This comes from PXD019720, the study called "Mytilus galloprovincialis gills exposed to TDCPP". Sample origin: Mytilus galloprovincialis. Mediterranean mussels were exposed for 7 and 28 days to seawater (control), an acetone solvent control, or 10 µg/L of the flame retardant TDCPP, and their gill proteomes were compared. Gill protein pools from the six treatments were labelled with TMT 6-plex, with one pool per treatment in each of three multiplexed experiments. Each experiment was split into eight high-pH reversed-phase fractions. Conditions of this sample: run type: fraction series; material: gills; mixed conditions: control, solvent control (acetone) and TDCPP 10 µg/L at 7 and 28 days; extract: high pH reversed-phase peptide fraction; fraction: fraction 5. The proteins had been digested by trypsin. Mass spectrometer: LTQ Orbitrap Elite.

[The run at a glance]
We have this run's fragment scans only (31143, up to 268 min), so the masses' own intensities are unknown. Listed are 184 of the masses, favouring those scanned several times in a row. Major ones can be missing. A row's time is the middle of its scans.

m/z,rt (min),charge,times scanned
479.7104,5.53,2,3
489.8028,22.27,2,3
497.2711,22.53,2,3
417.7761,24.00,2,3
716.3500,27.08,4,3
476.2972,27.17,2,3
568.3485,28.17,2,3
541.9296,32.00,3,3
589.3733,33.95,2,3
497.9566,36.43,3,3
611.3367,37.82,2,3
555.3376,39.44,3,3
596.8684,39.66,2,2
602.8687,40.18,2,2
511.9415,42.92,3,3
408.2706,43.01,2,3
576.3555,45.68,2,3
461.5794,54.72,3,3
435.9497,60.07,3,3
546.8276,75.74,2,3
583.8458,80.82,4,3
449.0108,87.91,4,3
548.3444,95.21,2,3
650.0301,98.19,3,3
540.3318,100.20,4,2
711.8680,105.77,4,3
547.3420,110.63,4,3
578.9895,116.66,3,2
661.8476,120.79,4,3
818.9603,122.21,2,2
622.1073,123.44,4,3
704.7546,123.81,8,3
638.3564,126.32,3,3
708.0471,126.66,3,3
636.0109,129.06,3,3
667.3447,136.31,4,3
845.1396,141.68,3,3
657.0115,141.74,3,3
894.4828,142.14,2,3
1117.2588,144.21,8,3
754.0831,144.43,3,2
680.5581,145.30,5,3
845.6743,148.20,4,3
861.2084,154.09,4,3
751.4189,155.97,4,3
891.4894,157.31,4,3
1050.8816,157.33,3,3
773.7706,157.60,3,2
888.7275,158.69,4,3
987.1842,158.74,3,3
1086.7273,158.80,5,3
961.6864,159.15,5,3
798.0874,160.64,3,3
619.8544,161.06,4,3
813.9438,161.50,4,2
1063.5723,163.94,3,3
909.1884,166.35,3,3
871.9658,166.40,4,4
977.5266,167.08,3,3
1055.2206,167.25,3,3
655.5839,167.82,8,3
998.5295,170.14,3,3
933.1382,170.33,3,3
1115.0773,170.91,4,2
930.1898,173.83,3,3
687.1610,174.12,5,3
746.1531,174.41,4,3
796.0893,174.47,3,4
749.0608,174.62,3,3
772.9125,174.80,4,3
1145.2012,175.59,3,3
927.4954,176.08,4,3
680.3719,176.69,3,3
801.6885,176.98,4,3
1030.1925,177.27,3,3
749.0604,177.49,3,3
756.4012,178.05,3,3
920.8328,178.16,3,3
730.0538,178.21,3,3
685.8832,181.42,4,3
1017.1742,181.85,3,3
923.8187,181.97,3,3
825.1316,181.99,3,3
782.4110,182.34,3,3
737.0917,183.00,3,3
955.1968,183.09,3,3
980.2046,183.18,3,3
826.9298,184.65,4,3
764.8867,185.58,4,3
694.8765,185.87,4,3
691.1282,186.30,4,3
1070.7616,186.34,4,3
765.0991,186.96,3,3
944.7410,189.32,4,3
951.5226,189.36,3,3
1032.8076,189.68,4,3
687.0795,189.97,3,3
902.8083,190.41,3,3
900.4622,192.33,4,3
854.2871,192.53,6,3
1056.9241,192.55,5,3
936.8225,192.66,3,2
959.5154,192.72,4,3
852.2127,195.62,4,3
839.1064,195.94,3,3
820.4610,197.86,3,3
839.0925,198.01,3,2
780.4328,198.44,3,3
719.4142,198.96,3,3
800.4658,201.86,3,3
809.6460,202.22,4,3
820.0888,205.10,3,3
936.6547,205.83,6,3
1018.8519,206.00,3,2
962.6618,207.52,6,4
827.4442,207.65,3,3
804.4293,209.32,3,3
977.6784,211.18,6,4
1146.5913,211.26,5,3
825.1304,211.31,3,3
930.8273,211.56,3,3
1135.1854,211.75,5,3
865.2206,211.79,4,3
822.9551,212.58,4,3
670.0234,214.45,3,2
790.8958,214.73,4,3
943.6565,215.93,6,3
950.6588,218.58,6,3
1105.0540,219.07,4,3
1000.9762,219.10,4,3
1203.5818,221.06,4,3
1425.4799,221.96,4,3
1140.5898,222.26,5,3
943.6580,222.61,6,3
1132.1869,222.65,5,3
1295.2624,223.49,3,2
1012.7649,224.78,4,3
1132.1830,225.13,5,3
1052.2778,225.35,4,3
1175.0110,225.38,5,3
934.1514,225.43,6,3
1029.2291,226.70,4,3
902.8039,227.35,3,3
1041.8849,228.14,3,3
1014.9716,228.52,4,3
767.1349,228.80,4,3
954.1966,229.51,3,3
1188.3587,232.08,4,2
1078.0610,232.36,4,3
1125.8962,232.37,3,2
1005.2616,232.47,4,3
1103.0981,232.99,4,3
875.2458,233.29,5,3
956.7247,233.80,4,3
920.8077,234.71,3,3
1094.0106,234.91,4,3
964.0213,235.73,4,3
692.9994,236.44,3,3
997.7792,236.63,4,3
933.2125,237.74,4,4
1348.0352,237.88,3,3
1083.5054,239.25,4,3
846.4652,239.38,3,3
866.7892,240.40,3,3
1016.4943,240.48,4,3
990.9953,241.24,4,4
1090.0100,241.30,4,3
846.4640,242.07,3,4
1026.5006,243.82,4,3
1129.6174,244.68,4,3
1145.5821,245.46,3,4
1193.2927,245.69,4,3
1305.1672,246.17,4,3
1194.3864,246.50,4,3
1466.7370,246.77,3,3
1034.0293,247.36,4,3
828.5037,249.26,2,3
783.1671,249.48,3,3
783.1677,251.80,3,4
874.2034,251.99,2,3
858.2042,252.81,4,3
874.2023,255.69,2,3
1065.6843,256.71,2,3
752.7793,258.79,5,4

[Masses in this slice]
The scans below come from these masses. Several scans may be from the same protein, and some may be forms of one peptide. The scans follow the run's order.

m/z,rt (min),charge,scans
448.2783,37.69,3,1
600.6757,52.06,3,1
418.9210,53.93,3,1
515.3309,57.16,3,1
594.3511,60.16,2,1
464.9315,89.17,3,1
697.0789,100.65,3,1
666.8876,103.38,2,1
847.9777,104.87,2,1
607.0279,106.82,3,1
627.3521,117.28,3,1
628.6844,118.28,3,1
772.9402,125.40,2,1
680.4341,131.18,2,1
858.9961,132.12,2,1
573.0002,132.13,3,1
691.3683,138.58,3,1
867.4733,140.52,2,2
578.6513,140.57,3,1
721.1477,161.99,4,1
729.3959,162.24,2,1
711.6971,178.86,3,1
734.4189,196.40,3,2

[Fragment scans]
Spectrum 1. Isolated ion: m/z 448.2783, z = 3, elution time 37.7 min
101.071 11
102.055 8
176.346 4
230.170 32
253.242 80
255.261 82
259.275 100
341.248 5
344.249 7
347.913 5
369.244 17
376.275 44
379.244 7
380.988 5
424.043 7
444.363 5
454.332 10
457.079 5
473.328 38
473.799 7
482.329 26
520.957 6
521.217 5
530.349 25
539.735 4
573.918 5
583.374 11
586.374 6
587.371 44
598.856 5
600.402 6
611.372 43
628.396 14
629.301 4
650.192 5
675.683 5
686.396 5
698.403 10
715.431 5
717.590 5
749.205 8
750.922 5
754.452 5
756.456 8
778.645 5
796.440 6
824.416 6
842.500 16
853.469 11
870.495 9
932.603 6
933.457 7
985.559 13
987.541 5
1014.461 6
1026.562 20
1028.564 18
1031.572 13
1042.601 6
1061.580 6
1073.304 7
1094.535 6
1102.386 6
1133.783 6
Proposed peptide: (tmt)-RIEQGGPK(tmt) - 99%
Protein: KH domain-containing, RNA-binding, signal transduction-associated protein 2 (MGAL_10B024109, A0A8B6BSC1)
Ions assigned: 376.275 y1 | 473.328 y2 | 530.349 y3 | 587.371 y4 | 715.431 y5 | 628.396 b3 | 756.456 b4 | 870.495 b6 | 698.403 y5-NH3 | 482.329 b2-NH3 | 611.372 b3-NH3 | 853.469 b6-NH3 | 600.402 a3 | 842.500 a6 | 101.071 imm(Q) | 102.055 imm(E) | 230.170 whole tag

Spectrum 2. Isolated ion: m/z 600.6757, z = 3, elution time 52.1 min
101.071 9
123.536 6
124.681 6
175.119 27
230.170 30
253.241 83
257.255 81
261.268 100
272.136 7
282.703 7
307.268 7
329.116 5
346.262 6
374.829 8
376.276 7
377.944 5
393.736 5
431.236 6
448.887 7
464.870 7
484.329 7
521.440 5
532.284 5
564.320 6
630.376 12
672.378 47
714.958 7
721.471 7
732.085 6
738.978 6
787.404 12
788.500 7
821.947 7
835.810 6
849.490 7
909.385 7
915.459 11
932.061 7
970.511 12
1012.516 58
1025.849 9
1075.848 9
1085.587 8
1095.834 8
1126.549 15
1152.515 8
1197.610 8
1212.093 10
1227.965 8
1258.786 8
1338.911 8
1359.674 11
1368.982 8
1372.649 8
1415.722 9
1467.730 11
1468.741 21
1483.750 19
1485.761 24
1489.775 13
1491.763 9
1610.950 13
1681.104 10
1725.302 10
Proposed peptide: (tmt)-SK(tmt)NPQDLQAANR - 99%
Protein: ADP-ribosylation factor-binding protein GGA (MGAL_10B002158, A0A8B6GKH9)
Ions assigned: 175.119 y1 | 431.236 y4 | 672.378 y6 | 787.404 y7 | 915.459 y8 | 1012.516 y9 | 1126.549 y10 | 788.500 b3 | 272.136 y2-NH3 | 101.071 imm(Q) | 230.170 whole tag

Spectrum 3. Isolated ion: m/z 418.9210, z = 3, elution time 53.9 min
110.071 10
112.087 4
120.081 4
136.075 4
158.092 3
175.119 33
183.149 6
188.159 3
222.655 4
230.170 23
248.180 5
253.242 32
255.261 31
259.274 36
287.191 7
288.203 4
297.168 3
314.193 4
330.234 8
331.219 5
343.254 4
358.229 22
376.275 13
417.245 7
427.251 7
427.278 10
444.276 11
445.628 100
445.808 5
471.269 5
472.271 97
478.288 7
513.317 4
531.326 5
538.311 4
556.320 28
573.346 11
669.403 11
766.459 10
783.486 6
Proposed peptide: (tmt)-GANPIEIRR - 99%
Protein: Chaperonin GroEL (MGAL_10B065034, A0A8B6GSX9)
Ions assigned: 175.119 y1 | 331.219 y2 | 222.655 y3++ | 573.346 y4 | 783.486 y6 | 287.191 b1 | 358.229 b2 | 472.271 b3 | 158.092 y1-NH3 | 314.193 y2-NH3 | 427.278 y3-NH3 | 556.320 y4-NH3 | 669.403 y5-NH3 | 766.459 y6-NH3 | 330.234 a2 | 444.276 a3 | 112.087 imm(R-NH3) | 230.170 whole tag

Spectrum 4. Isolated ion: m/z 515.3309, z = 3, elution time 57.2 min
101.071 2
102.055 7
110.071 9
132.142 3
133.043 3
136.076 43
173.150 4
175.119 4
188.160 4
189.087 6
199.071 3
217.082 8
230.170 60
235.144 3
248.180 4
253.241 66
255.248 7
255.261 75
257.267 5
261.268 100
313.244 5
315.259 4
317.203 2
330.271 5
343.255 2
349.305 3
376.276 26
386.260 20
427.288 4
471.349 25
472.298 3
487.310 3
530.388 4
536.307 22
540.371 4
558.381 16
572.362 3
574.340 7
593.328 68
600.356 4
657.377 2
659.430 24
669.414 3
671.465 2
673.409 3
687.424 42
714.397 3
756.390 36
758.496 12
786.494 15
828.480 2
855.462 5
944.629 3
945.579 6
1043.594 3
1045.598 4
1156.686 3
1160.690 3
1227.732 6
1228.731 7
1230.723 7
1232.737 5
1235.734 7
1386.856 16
Proposed peptide: (tmt)-IEQGGPK(tmt)K(tmt) - 90%
Protein: KH domain-containing, RNA-binding, signal transduction-associated protein 2 (MGAL_10B024109, A0A8B6BSC1)
Ions assigned: 376.276 y1 | 944.629 y5 | 343.255 b1 | 472.298 b2 | 600.356 b3 | 657.377 b4 | 714.397 b5 | 315.259 a1 | 572.362 a3 | 101.071 imm(Q) | 102.055 imm(E) | 230.170 whole tag

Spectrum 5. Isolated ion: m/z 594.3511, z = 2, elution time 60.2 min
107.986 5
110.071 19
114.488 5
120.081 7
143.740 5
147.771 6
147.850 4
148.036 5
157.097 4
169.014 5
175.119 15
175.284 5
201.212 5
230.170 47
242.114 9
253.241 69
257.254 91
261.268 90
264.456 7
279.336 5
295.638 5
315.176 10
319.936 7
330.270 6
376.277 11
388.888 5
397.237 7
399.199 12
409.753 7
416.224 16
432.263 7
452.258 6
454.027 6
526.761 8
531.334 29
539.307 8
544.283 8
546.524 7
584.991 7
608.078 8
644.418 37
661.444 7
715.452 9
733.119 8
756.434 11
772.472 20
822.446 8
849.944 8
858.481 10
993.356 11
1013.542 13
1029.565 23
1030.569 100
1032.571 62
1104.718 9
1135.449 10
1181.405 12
Proposed peptide: (tmt)-TTVLQPGSR - 95%
Protein: Laminin, beta 1 (MGAL_10B068290, A0A8B6D042)
Ions assigned: 175.119 y1 | 416.224 y4 | 544.283 y5 | 756.434 y7 | 432.263 b2 | 531.334 b3 | 644.418 b4 | 772.472 b5 | 399.199 y4-NH3 | 230.170 whole tag

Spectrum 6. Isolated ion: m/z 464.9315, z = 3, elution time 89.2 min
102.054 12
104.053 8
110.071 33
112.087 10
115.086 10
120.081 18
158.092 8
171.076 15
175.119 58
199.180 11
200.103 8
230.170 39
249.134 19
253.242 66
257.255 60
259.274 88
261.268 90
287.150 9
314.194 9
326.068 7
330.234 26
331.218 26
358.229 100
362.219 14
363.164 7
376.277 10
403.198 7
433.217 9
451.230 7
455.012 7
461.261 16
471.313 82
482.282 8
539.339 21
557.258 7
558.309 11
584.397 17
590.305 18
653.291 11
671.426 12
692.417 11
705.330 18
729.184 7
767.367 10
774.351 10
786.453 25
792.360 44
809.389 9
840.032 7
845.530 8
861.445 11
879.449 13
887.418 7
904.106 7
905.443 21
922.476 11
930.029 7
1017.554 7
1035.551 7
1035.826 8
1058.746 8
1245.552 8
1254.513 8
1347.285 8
Proposed peptide: (tmt)-QLLSDEFRR - 99%
Protein: Laminin, beta 1 (MGAL_10B068290, A0A8B6D042)
Ions assigned: 175.119 y1 | 331.218 y2 | 809.389 y6 | 922.476 y7 | 1035.551 y8 | 358.229 b1 | 471.313 b2 | 584.397 b3 | 671.426 b4 | 786.453 b5 | 158.092 y1-NH3 | 314.194 y2-NH3 | 461.261 y3-NH3 | 590.305 y4-NH3 | 705.330 y5-NH3 | 792.360 y6-NH3 | 905.443 y7-NH3 | 1017.554 y8-H2O | 330.234 a1 | 433.217 internal EFR | 102.054 imm(E) | 112.087 imm(R-NH3) | 120.081 imm(F) | 230.170 whole tag

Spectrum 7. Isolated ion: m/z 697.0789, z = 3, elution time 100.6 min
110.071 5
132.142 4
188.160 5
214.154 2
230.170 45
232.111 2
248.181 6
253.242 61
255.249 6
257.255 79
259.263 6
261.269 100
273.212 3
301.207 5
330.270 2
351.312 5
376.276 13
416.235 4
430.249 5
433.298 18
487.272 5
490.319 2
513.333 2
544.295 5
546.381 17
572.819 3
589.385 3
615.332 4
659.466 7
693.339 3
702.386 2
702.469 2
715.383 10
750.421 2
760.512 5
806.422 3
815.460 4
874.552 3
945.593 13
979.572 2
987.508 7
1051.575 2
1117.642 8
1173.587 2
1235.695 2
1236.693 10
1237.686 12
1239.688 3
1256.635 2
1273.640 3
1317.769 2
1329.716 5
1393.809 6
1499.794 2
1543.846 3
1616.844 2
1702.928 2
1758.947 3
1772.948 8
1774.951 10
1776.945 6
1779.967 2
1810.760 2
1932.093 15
Proposed peptide: (tmt)-AENAK(tmt)GDANTILGK(tmt) - 99%
Protein: Laminin, beta 1 (MGAL_10B068290, A0A8B6D042)
Ions assigned: 376.276 y1 | 433.298 y2 | 546.381 y3 | 659.466 y4 | 760.512 y5 | 874.552 y6 | 945.593 y7 | 1117.642 y9 | 301.207 b1 | 430.249 b2 | 544.295 b3 | 615.332 b4 | 572.819 b7++ | 1329.716 b9 | 1543.846 b11 | 273.212 a1 | 230.170 whole tag

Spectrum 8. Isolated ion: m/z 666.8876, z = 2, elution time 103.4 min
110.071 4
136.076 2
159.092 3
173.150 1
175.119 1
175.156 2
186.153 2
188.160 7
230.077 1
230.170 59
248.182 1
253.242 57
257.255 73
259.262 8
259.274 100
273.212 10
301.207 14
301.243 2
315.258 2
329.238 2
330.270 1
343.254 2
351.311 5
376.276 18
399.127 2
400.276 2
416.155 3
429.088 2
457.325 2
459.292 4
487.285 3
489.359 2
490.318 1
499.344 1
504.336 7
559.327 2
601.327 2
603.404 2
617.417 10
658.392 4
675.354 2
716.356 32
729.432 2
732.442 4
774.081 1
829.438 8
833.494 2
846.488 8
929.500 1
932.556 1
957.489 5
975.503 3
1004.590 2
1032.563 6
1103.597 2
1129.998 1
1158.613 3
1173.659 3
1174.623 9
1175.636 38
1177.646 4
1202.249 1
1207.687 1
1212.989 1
Proposed peptide: (tmt)-AWNDIQK(tmt) - 99%
Protein: Large subunit ribosomal protein L4e (MGAL_10B017633, A0A8B6BT14)
Ions assigned: 376.276 y1 | 504.336 y2 | 617.417 y3 | 732.442 y4 | 846.488 y5 | 1032.563 y6 | 301.207 b1 | 487.285 b2 | 601.327 b3 | 716.356 b4 | 829.438 b5 | 957.489 b6 | 273.212 a1 | 459.292 a2 | 929.500 a6 | 416.155 internal WND | 159.092 imm(W) | 230.170 whole tag

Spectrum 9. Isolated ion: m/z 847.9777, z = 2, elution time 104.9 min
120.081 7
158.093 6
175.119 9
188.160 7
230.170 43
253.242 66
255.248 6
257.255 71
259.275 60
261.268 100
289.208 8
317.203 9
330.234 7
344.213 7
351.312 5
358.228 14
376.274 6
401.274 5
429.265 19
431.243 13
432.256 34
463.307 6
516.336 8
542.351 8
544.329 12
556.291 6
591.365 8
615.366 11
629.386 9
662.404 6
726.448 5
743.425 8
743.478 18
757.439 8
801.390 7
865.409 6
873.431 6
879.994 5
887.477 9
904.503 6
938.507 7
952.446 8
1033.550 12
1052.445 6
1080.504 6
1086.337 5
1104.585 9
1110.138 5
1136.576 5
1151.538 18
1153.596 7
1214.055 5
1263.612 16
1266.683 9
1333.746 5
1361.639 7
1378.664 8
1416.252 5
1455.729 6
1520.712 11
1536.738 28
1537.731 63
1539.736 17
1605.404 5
Proposed peptide: (tmt)-QALSQFEAQSK(tmt) - 99%
Protein: Cleavage and polyadenylation specificity factor subunit 6 (MGAL_10B010384, A0A8B6GKI2)
Ions assigned: 376.274 y1 | 463.307 y2 | 591.365 y3 | 662.404 y4 | 938.507 y6 | 1153.596 y8 | 1266.683 y9 | 358.228 b1 | 429.265 b2 | 542.351 b3 | 629.386 b4 | 757.439 b5 | 904.503 b6 | 1033.550 b7 | 1104.585 b8 | 1136.576 y8-NH3 | 887.477 b6-NH3 | 330.234 a1 | 401.274 a2 | 120.081 imm(F) | 230.170 whole tag
Probably co-isolated: (tmt)-SNLAQSGFNDLGSR/2 at m/z 847.94, with 175.119 y1 | 431.243 b2 | 432.256 y4 | 544.329 b3 | 615.366 b4 | 743.425 b5 | 865.409 y8 | 952.446 y9 | 1080.504 y10 | 1151.538 y11 | 1263.612 b10 | 1378.664 y13

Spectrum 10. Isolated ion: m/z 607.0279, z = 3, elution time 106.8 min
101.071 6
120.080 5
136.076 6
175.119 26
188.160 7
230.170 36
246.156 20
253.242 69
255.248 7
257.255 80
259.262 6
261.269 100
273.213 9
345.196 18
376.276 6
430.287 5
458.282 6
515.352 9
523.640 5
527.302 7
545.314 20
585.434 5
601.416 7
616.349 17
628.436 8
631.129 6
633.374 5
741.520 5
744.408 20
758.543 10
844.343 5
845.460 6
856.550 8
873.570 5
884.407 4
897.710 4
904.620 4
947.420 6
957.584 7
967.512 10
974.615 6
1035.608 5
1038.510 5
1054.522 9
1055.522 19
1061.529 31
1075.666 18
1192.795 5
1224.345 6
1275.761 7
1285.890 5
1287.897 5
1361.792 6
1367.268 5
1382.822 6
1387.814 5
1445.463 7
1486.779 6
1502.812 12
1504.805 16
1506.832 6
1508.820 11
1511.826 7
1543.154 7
Proposed peptide: (tmt)-DLSAQTTDLIK(tmt)R - 99%
Protein: Laminin, beta 1 (MGAL_10B068290, A0A8B6D042)
Ions assigned: 175.119 y1 | 758.543 y4 | 873.570 y5 | 974.615 y6 | 1075.666 y7 | 1361.792 y10 | 345.196 b1 | 458.282 b2 | 545.314 b3 | 616.349 b4 | 744.408 b5 | 845.460 b6 | 1061.529 b8 | 515.352 y2-NH3 | 628.436 y3-NH3 | 741.520 y4-NH3 | 856.550 y5-NH3 | 957.584 y6-NH3 | 527.302 b3-H2O | 430.287 a2 | 101.071 imm(Q) | 230.170 whole tag

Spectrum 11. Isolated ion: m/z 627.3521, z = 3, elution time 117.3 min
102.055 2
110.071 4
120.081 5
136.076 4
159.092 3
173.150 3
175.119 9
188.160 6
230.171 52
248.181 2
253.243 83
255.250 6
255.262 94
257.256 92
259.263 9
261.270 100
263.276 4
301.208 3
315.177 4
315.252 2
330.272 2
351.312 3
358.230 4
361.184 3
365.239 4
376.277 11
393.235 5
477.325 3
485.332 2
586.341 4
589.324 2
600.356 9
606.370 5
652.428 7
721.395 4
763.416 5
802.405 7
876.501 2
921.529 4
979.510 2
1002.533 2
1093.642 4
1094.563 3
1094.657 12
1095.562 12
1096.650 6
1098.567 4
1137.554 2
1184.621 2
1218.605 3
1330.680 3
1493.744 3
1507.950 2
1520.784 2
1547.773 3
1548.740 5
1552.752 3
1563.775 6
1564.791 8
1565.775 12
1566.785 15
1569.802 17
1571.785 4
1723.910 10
Proposed peptide: (tmt)-YFFDK(tmt)DETK(tmt) - 90%
Protein: Prostaglandin-H2 D-isomerase / glutathione transferase (MGAL_10B038713, A0A8B6HD59)
Ions assigned: 376.277 y1 | 477.325 y2 | 606.370 y3 | 721.395 y4 | 393.235 b1 | 802.405 b4 | 365.239 a1 | 102.055 imm(E) | 120.081 imm(F) | 136.076 imm(Y) | 230.171 whole tag

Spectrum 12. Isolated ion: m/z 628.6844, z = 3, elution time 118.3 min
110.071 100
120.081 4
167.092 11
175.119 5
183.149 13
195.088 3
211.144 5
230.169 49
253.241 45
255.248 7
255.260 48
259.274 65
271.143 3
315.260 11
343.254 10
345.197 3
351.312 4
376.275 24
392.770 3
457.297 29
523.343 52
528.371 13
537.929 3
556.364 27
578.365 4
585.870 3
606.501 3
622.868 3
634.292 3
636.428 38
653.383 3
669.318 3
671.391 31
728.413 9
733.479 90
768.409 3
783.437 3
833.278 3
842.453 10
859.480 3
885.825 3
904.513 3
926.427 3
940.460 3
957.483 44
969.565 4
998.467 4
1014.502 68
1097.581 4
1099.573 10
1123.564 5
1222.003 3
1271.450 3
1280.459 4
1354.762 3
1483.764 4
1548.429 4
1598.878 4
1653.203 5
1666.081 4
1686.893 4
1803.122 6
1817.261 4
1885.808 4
Proposed peptide: (tmt)-INVN(deam)GNDGHPLFK(tmt) - 99%
Protein: Glutathione peroxidase (I6SBG2)
Ions assigned: 376.275 y1 | 523.343 y2 | 636.428 y3 | 733.479 y4 | 343.254 b1 | 457.297 b2 | 556.364 b3 | 671.391 b4 | 728.413 b5 | 842.453 b6 | 957.483 b7 | 1014.502 b8 | 653.383 b4-H2O | 940.460 b7-NH3 | 315.260 a1 | 528.371 a3 | 167.092 internal GH-CO | 183.149 internal PL-CO | 195.088 internal GH | 211.144 internal PL | 110.071 imm(H) | 120.081 imm(F) | 230.169 whole tag

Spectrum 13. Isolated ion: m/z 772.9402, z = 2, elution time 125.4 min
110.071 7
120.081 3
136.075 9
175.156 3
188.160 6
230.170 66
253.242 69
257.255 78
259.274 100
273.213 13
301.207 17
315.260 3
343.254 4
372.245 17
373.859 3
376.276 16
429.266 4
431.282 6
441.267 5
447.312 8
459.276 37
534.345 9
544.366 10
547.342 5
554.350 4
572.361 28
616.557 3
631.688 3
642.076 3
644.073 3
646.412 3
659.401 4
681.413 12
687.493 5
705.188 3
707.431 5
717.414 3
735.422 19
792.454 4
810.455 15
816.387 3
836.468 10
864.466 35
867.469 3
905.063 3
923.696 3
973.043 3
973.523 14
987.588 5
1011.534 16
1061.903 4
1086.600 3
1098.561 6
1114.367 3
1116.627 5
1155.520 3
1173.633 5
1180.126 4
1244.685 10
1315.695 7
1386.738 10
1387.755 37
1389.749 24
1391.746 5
Proposed peptide: (tmt)-AASIYEFSAK(tmt) - 99%
Protein: Glutathione peroxidase (I6SBG2)
Ions assigned: 376.276 y1 | 447.312 y2 | 534.345 y3 | 681.413 y4 | 810.455 y5 | 973.523 y6 | 1086.600 y7 | 1173.633 y8 | 301.207 b1 | 372.245 b2 | 459.276 b3 | 572.361 b4 | 735.422 b5 | 864.466 b6 | 1011.534 b7 | 1098.561 b8 | 441.267 b3-H2O | 554.350 b4-H2O | 717.414 b5-H2O | 273.213 a1 | 431.282 a3 | 544.366 a4 | 707.431 a5 | 836.468 a6 | 120.081 imm(F) | 136.075 imm(Y) | 230.170 whole tag

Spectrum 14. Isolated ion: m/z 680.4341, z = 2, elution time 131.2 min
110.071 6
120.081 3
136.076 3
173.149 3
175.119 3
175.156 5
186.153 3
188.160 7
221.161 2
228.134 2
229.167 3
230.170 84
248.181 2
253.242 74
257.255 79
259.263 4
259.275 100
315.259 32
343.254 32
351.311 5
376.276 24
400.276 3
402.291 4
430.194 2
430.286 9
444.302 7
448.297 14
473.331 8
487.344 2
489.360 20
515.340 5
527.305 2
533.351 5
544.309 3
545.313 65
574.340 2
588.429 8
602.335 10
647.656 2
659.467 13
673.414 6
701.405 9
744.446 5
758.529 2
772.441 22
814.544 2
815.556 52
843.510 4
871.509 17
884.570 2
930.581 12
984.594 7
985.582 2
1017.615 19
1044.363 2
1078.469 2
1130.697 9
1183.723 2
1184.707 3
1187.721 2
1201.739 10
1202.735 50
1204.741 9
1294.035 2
Proposed peptide: (tmt)-LSN(deam)GVAVLK(tmt) - 99%
Protein: Chaperonin GroEL (MGAL_10B065034, A0A8B6GSX9)
Ions assigned: 376.276 y1 | 489.360 y2 | 588.429 y3 | 659.467 y4 | 758.529 y5 | 815.556 y6 | 930.581 y7 | 1017.615 y8 | 343.254 b1 | 430.286 b2 | 545.313 b3 | 602.335 b4 | 701.405 b5 | 772.441 b6 | 871.509 b7 | 984.594 b8 | 527.305 b3-H2O | 315.259 a1 | 402.291 a2 | 574.340 a4 | 673.414 a5 | 744.446 a6 | 843.510 a7 | 228.134 internal GVA | 230.170 whole tag

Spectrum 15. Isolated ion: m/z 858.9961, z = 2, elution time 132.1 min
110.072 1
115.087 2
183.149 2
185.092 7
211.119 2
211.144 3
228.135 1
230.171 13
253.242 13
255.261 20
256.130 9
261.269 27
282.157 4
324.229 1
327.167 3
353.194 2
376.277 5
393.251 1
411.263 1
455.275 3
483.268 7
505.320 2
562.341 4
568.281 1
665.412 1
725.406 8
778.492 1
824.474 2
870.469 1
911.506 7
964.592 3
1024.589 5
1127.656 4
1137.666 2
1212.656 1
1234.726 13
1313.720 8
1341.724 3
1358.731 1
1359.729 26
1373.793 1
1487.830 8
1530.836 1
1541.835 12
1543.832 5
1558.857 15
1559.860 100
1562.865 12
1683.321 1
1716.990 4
Proposed peptide: (ac)-AAAARPLISVYGEK(tmt) - 99%
Protein: Large subunit ribosomal protein L4e (MGAL_10B017633, A0A8B6BT14)
Ions assigned: 376.277 y1 | 505.320 y2 | 562.341 y3 | 725.406 y4 | 824.474 y5 | 911.506 y6 | 1024.589 y7 | 1137.666 y8 | 1234.726 y9 | 185.092 b2 | 256.130 b3 | 327.167 b4 | 483.268 b5 | 1341.724 b13 | 1373.793 y10-NH3 | 228.135 a3 | 455.275 a5 | 1313.720 a13 | 1716.990 prec | 324.229 internal PLI | 411.263 internal PLIS | 230.171 whole tag

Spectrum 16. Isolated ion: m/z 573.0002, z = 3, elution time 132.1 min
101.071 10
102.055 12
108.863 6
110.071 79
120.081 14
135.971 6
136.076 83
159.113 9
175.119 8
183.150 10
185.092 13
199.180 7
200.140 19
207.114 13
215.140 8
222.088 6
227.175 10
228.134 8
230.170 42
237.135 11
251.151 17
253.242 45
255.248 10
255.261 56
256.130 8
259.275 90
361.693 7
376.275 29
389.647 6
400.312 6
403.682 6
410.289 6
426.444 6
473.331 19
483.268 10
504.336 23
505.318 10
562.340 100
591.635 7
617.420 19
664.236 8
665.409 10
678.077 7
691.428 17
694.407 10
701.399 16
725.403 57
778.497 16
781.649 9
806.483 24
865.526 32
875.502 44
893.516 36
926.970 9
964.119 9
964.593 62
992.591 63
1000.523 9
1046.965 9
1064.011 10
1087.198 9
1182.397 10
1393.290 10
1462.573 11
Same neutral mass as scan 15, at another charge and at about the same time. The peaks in common include that scan's b2, b3, b5, y1, y2, y3 and y4.
Proposed peptide: (ac)-AAAARPLISVYGEK(tmt) - 99%
Protein: Large subunit ribosomal protein L4e (MGAL_10B017633, A0A8B6BT14)
Ions assigned: 376.275 y1 | 505.318 y2 | 562.340 y3 | 725.403 y4 | 185.092 b2 | 256.130 b3 | 483.268 b5 | 806.483 b8 | 893.516 b9 | 992.591 b10 | 875.502 b9-H2O | 228.134 a3 | 778.497 a8 | 865.526 a9 | 964.593 a10 | 102.055 imm(E) | 136.076 imm(Y) | 230.170 whole tag

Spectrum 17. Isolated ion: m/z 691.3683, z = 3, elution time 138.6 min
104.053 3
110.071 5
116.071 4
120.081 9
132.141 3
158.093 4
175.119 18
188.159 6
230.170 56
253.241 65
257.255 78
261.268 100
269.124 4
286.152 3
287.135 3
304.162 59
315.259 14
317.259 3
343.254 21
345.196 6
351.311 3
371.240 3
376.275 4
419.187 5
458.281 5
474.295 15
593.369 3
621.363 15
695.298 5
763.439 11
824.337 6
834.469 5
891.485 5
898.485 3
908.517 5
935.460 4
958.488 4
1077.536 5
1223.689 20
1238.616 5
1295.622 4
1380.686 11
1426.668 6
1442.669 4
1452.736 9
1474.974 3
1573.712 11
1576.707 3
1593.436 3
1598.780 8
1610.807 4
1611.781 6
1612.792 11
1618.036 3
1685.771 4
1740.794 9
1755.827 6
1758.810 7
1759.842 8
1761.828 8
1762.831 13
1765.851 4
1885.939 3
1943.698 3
Proposed peptide: (tmt)-LMFAAAGK(tmt)EFEDER - 99%
Protein: Prostaglandin-H2 D-isomerase / glutathione transferase (MGAL_10B038713, A0A8B6HD59)
Ions assigned: 175.119 y1 | 304.162 y2 | 419.187 y3 | 695.298 y5 | 824.337 y6 | 1238.616 y8 | 1380.686 y10 | 1598.780 y12 | 343.254 b1 | 474.295 b2 | 621.363 b3 | 763.439 b5 | 834.469 b6 | 891.485 b7 | 158.093 y1-NH3 | 286.152 y2-H2O | 287.135 y2-NH3 | 315.259 a1 | 593.369 a3 | 104.053 imm(M) | 120.081 imm(F) | 230.170 whole tag

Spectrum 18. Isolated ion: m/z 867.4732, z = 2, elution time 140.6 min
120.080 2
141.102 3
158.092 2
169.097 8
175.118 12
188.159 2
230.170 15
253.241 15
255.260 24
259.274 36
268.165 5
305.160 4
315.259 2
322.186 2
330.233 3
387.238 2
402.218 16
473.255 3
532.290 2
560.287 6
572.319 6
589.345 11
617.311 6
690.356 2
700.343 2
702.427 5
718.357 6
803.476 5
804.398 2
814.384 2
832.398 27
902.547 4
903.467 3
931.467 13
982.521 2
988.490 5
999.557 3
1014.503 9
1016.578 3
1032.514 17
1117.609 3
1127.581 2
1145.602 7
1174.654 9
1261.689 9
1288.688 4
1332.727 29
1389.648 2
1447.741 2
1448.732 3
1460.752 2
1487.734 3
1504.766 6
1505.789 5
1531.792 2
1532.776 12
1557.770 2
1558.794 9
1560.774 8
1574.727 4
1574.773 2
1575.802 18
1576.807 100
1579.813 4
Proposed peptide: (tmt)-GDASGTNVTLPAVFR - 99%
Protein: Large subunit ribosomal protein L4e (MGAL_10B017633, A0A8B6BT14)
Ions assigned: 175.118 y1 | 322.186 y2 | 589.345 y5 | 702.427 y6 | 803.476 y7 | 902.547 y8 | 1016.578 y9 | 1174.654 y11 | 1261.689 y12 | 1332.727 y13 | 1447.741 y14 | 402.218 b2 | 473.255 b3 | 560.287 b4 | 617.311 b5 | 718.357 b6 | 832.398 b7 | 931.467 b8 | 1032.514 b9 | 1145.602 b10 | 158.092 y1-NH3 | 305.160 y2-NH3 | 572.319 y5-NH3 | 999.557 y9-NH3 | 700.343 b6-H2O | 814.384 b7-H2O | 1014.503 b9-H2O | 1127.581 b10-H2O | 532.290 a4 | 690.356 a6 | 804.398 a7 | 903.467 a8 | 1117.609 a10 | 141.102 internal PA-CO | 169.097 internal PA | 268.165 internal PAV | 120.080 imm(F) | 230.170 whole tag

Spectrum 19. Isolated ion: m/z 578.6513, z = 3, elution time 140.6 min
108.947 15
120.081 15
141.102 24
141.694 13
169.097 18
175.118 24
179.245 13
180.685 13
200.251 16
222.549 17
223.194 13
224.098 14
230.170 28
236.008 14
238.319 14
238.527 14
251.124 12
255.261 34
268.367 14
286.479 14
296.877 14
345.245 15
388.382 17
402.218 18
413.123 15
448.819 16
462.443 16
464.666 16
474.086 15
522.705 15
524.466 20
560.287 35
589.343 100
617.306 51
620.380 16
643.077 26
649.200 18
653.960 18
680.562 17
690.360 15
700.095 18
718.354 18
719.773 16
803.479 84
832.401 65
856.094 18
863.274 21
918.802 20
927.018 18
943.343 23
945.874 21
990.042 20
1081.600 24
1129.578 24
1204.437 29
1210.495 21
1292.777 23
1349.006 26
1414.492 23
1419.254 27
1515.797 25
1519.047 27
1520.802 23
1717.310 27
Same neutral mass as scan 18, at another charge and at about the same time. Recurring here: that scan's b2, b4, b5, b6, b7, y1, y5 and y7.
Proposed peptide: (tmt)-GDASGTNVTLPAVFR - 99%
Protein: Large subunit ribosomal protein L4e (MGAL_10B017633, A0A8B6BT14)
Ions assigned: 175.118 y1 | 589.343 y5 | 803.479 y7 | 402.218 b2 | 560.287 b4 | 617.306 b5 | 718.354 b6 | 832.401 b7 | 690.360 a6 | 120.081 imm(F) | 230.170 whole tag

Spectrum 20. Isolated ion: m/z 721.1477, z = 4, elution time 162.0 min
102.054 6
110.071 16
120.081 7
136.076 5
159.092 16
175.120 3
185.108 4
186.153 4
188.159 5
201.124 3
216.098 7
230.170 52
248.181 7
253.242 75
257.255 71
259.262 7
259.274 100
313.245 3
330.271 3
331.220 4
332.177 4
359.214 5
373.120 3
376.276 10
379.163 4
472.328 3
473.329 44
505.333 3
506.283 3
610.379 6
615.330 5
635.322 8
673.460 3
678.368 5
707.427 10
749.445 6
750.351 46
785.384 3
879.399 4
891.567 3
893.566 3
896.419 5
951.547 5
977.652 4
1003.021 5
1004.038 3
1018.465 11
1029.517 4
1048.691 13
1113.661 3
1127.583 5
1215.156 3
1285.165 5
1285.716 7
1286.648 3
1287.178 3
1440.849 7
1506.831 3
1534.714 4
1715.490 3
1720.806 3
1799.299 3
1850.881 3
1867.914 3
Proposed peptide: (tmt)-EFEDERLAGEEWLAFK(tmt)PK(tmt) - 99%
Protein: Prostaglandin-H2 D-isomerase / glutathione transferase (MGAL_10B038713, A0A8B6HD59)
Ions assigned: 376.276 y1 | 473.329 y2 | 977.652 y4 | 1048.691 y5 | 359.214 b1 | 506.283 b2 | 635.322 b3 | 750.351 b4 | 879.399 b5 | 1534.714 b11 | 1720.806 b12 | 1018.465 b6-NH3 | 331.220 a1 | 102.054 imm(E) | 120.081 imm(F) | 159.092 imm(W) | 230.170 whole tag

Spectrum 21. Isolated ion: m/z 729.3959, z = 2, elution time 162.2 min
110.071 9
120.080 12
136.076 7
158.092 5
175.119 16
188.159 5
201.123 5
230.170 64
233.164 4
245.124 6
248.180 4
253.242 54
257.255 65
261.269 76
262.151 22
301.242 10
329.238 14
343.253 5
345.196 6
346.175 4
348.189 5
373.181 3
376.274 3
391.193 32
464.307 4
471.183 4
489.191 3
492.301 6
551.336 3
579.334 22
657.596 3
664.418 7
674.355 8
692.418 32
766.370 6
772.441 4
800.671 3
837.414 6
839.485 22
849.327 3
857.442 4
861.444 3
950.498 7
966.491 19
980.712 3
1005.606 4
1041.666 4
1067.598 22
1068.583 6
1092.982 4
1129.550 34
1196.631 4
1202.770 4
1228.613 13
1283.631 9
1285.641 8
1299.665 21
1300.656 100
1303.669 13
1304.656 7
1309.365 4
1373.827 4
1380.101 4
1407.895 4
Proposed peptide: not identified

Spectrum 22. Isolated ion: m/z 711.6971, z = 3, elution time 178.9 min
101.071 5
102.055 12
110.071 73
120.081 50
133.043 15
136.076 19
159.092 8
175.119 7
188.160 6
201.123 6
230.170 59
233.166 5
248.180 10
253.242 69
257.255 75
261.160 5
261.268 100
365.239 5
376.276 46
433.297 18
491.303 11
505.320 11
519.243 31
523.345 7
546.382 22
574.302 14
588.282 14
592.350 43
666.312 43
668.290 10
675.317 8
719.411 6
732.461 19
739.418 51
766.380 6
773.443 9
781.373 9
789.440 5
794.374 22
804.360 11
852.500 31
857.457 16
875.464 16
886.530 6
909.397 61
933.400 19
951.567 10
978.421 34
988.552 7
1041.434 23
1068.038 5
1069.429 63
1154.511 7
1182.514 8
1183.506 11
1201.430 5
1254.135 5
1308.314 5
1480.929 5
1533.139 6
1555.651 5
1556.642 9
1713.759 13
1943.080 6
Proposed peptide: (tmt)-C(cam)EFQDC(cam)LVLFSEK(tmt) - 99%
Protein: Chaperonin GroEL (MGAL_10B065034, A0A8B6GSX9)
Ions assigned: 376.276 y1 | 505.320 y2 | 592.350 y3 | 739.418 y4 | 852.500 y5 | 951.567 y6 | 519.243 b2 | 666.312 b3 | 794.374 b4 | 909.397 b5 | 1069.429 b6 | 1182.514 b7 | 766.380 a4 | 1041.434 a6 | 1154.511 a7 | 101.071 imm(Q) | 102.055 imm(E) | 120.081 imm(F) | 133.043 imm(C(cam)) | 230.170 whole tag

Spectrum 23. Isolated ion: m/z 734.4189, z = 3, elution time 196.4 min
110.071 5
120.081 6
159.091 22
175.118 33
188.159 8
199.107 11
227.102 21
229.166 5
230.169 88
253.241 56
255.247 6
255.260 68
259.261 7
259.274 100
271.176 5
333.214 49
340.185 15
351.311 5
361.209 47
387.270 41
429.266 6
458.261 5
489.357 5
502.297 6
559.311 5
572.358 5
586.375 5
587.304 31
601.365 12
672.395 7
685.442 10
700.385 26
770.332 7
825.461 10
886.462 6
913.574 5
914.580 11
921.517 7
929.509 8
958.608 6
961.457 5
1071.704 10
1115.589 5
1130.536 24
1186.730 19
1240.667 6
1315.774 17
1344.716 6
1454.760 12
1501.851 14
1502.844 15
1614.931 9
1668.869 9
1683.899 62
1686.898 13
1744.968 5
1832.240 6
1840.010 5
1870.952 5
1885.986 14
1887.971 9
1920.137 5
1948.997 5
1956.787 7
Proposed peptide: (tmt)-MPELWEDIK(tmt)VDVIR - 99%
Protein: Laminin, beta 1 (MGAL_10B068290, A0A8B6D042)
Ions assigned: 175.118 y1 | 387.270 y3 | 502.297 y4 | 601.365 y5 | 1071.704 y7 | 1186.730 y8 | 1315.774 y9 | 1501.851 y10 | 1614.931 y11 | 361.209 b1 | 458.261 b2 | 587.304 b3 | 700.385 b4 | 886.462 b5 | 1130.536 b7 | 271.176 y2-NH3 | 333.214 a1 | 559.311 a3 | 672.395 a4 | 340.185 internal PEL | 572.358 internal K(tmt)VD | 586.375 internal DIK(tmt) | 685.442 internal DIK(tmt)V | 770.332 internal PELWED | 159.091 imm(W) | 230.169 whole tag | 1502.844 y10 isotope

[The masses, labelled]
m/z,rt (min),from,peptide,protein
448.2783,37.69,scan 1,(tmt)-RIEQGGPK(tmt),"KH domain-containing, RNA-binding, signal transduction-associated protein 2 (A0A8B6BSC1)"
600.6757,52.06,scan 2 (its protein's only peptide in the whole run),(tmt)-SK(tmt)NPQDLQAANR,ADP-ribosylation factor-binding protein GGA (A0A8B6GKH9) (rests on one peptide)
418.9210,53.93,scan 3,(tmt)-GANPIEIRR,Chaperonin GroEL (A0A8B6GSX9)
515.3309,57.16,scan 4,(tmt)-IEQGGPK(tmt)K(tmt),"KH domain-containing, RNA-binding, signal transduction-associated protein 2 (A0A8B6BSC1)"
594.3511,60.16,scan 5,(tmt)-TTVLQPGSR,"Laminin, beta 1 (A0A8B6D042)"
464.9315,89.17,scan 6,(tmt)-QLLSDEFRR,"Laminin, beta 1 (A0A8B6D042)"
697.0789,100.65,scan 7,(tmt)-AENAK(tmt)GDANTILGK(tmt),"Laminin, beta 1 (A0A8B6D042)"
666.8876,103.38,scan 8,(tmt)-AWNDIQK(tmt),Large subunit ribosomal protein L4e (A0A8B6BT14)
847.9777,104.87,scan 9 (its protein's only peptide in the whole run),(tmt)-QALSQFEAQSK(tmt),Cleavage and polyadenylation specificity factor subunit 6 (A0A8B6GKI2) (rests on one peptide)
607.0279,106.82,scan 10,(tmt)-DLSAQTTDLIK(tmt)R,"Laminin, beta 1 (A0A8B6D042)"
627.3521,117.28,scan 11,(tmt)-YFFDK(tmt)DETK(tmt),Prostaglandin-H2 D-isomerase / glutathione transferase (A0A8B6HD59)
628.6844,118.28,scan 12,(tmt)-INVN(deam)GNDGHPLFK(tmt),Glutathione peroxidase (I6SBG2)
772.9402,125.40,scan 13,(tmt)-AASIYEFSAK(tmt),Glutathione peroxidase (I6SBG2)
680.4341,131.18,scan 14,(tmt)-LSN(deam)GVAVLK(tmt),Chaperonin GroEL (A0A8B6GSX9)
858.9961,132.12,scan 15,(ac)-AAAARPLISVYGEK(tmt),Large subunit ribosomal protein L4e (A0A8B6BT14)
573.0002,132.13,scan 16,(ac)-AAAARPLISVYGEK(tmt),Large subunit ribosomal protein L4e (A0A8B6BT14)
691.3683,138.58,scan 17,(tmt)-LMFAAAGK(tmt)EFEDER,Prostaglandin-H2 D-isomerase / glutathione transferase (A0A8B6HD59)
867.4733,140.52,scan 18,(tmt)-GDASGTNVTLPAVFR,Large subunit ribosomal protein L4e (A0A8B6BT14)
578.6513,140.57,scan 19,(tmt)-GDASGTNVTLPAVFR,Large subunit ribosomal protein L4e (A0A8B6BT14)
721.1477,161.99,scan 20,(tmt)-EFEDERLAGEEWLAFK(tmt)PK(tmt),Prostaglandin-H2 D-isomerase / glutathione transferase (A0A8B6HD59)
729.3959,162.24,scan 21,unassigned,-
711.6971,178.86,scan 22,(tmt)-C(cam)EFQDC(cam)LVLFSEK(tmt),Chaperonin GroEL (A0A8B6GSX9)
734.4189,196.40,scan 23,(tmt)-MPELWEDIK(tmt)VDVIR,"Laminin, beta 1 (A0A8B6D042)"

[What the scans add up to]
- Scans 1 and 4: 2 peptides of KH domain-containing, RNA-binding, signal transduction-associated protein 2 (MGAL_10B024109, A0A8B6BSC1). These scans cover residues 90-98 of its 411 residues.
- Scans 3, 14 and 22: 3 peptides of Chaperonin GroEL (MGAL_10B065034, A0A8B6GSX9). These scans cover residues 132-140, 235-247 and 395-403 of its 541 residues.
- Scans 5, 6, 7, 10 and 23: 5 peptides of Laminin, beta 1 (MGAL_10B068290, A0A8B6D042). These scans cover residues 614-627, 648-656, 1175-1186, 1239-1247 and 1553-1566 of its 1761 residues.
- Scans 8, 15, 16, 18 and 19: 3 peptides of Large subunit ribosomal protein L4e (MGAL_10B017633, A0A8B6BT14). These scans cover residues 369-397 and 544-550 of its 769 residues.
- Scans 11, 17 and 20: 3 peptides of Prostaglandin-H2 D-isomerase / glutathione transferase (MGAL_10B038713, A0A8B6HD59). These scans cover residues 20-45 and 105-113 of its 203 residues.
- Scans 12 and 13: 2 peptides of Glutathione peroxidase (I6SBG2). These scans cover residues 11-20 and 108-120 of its 170 residues.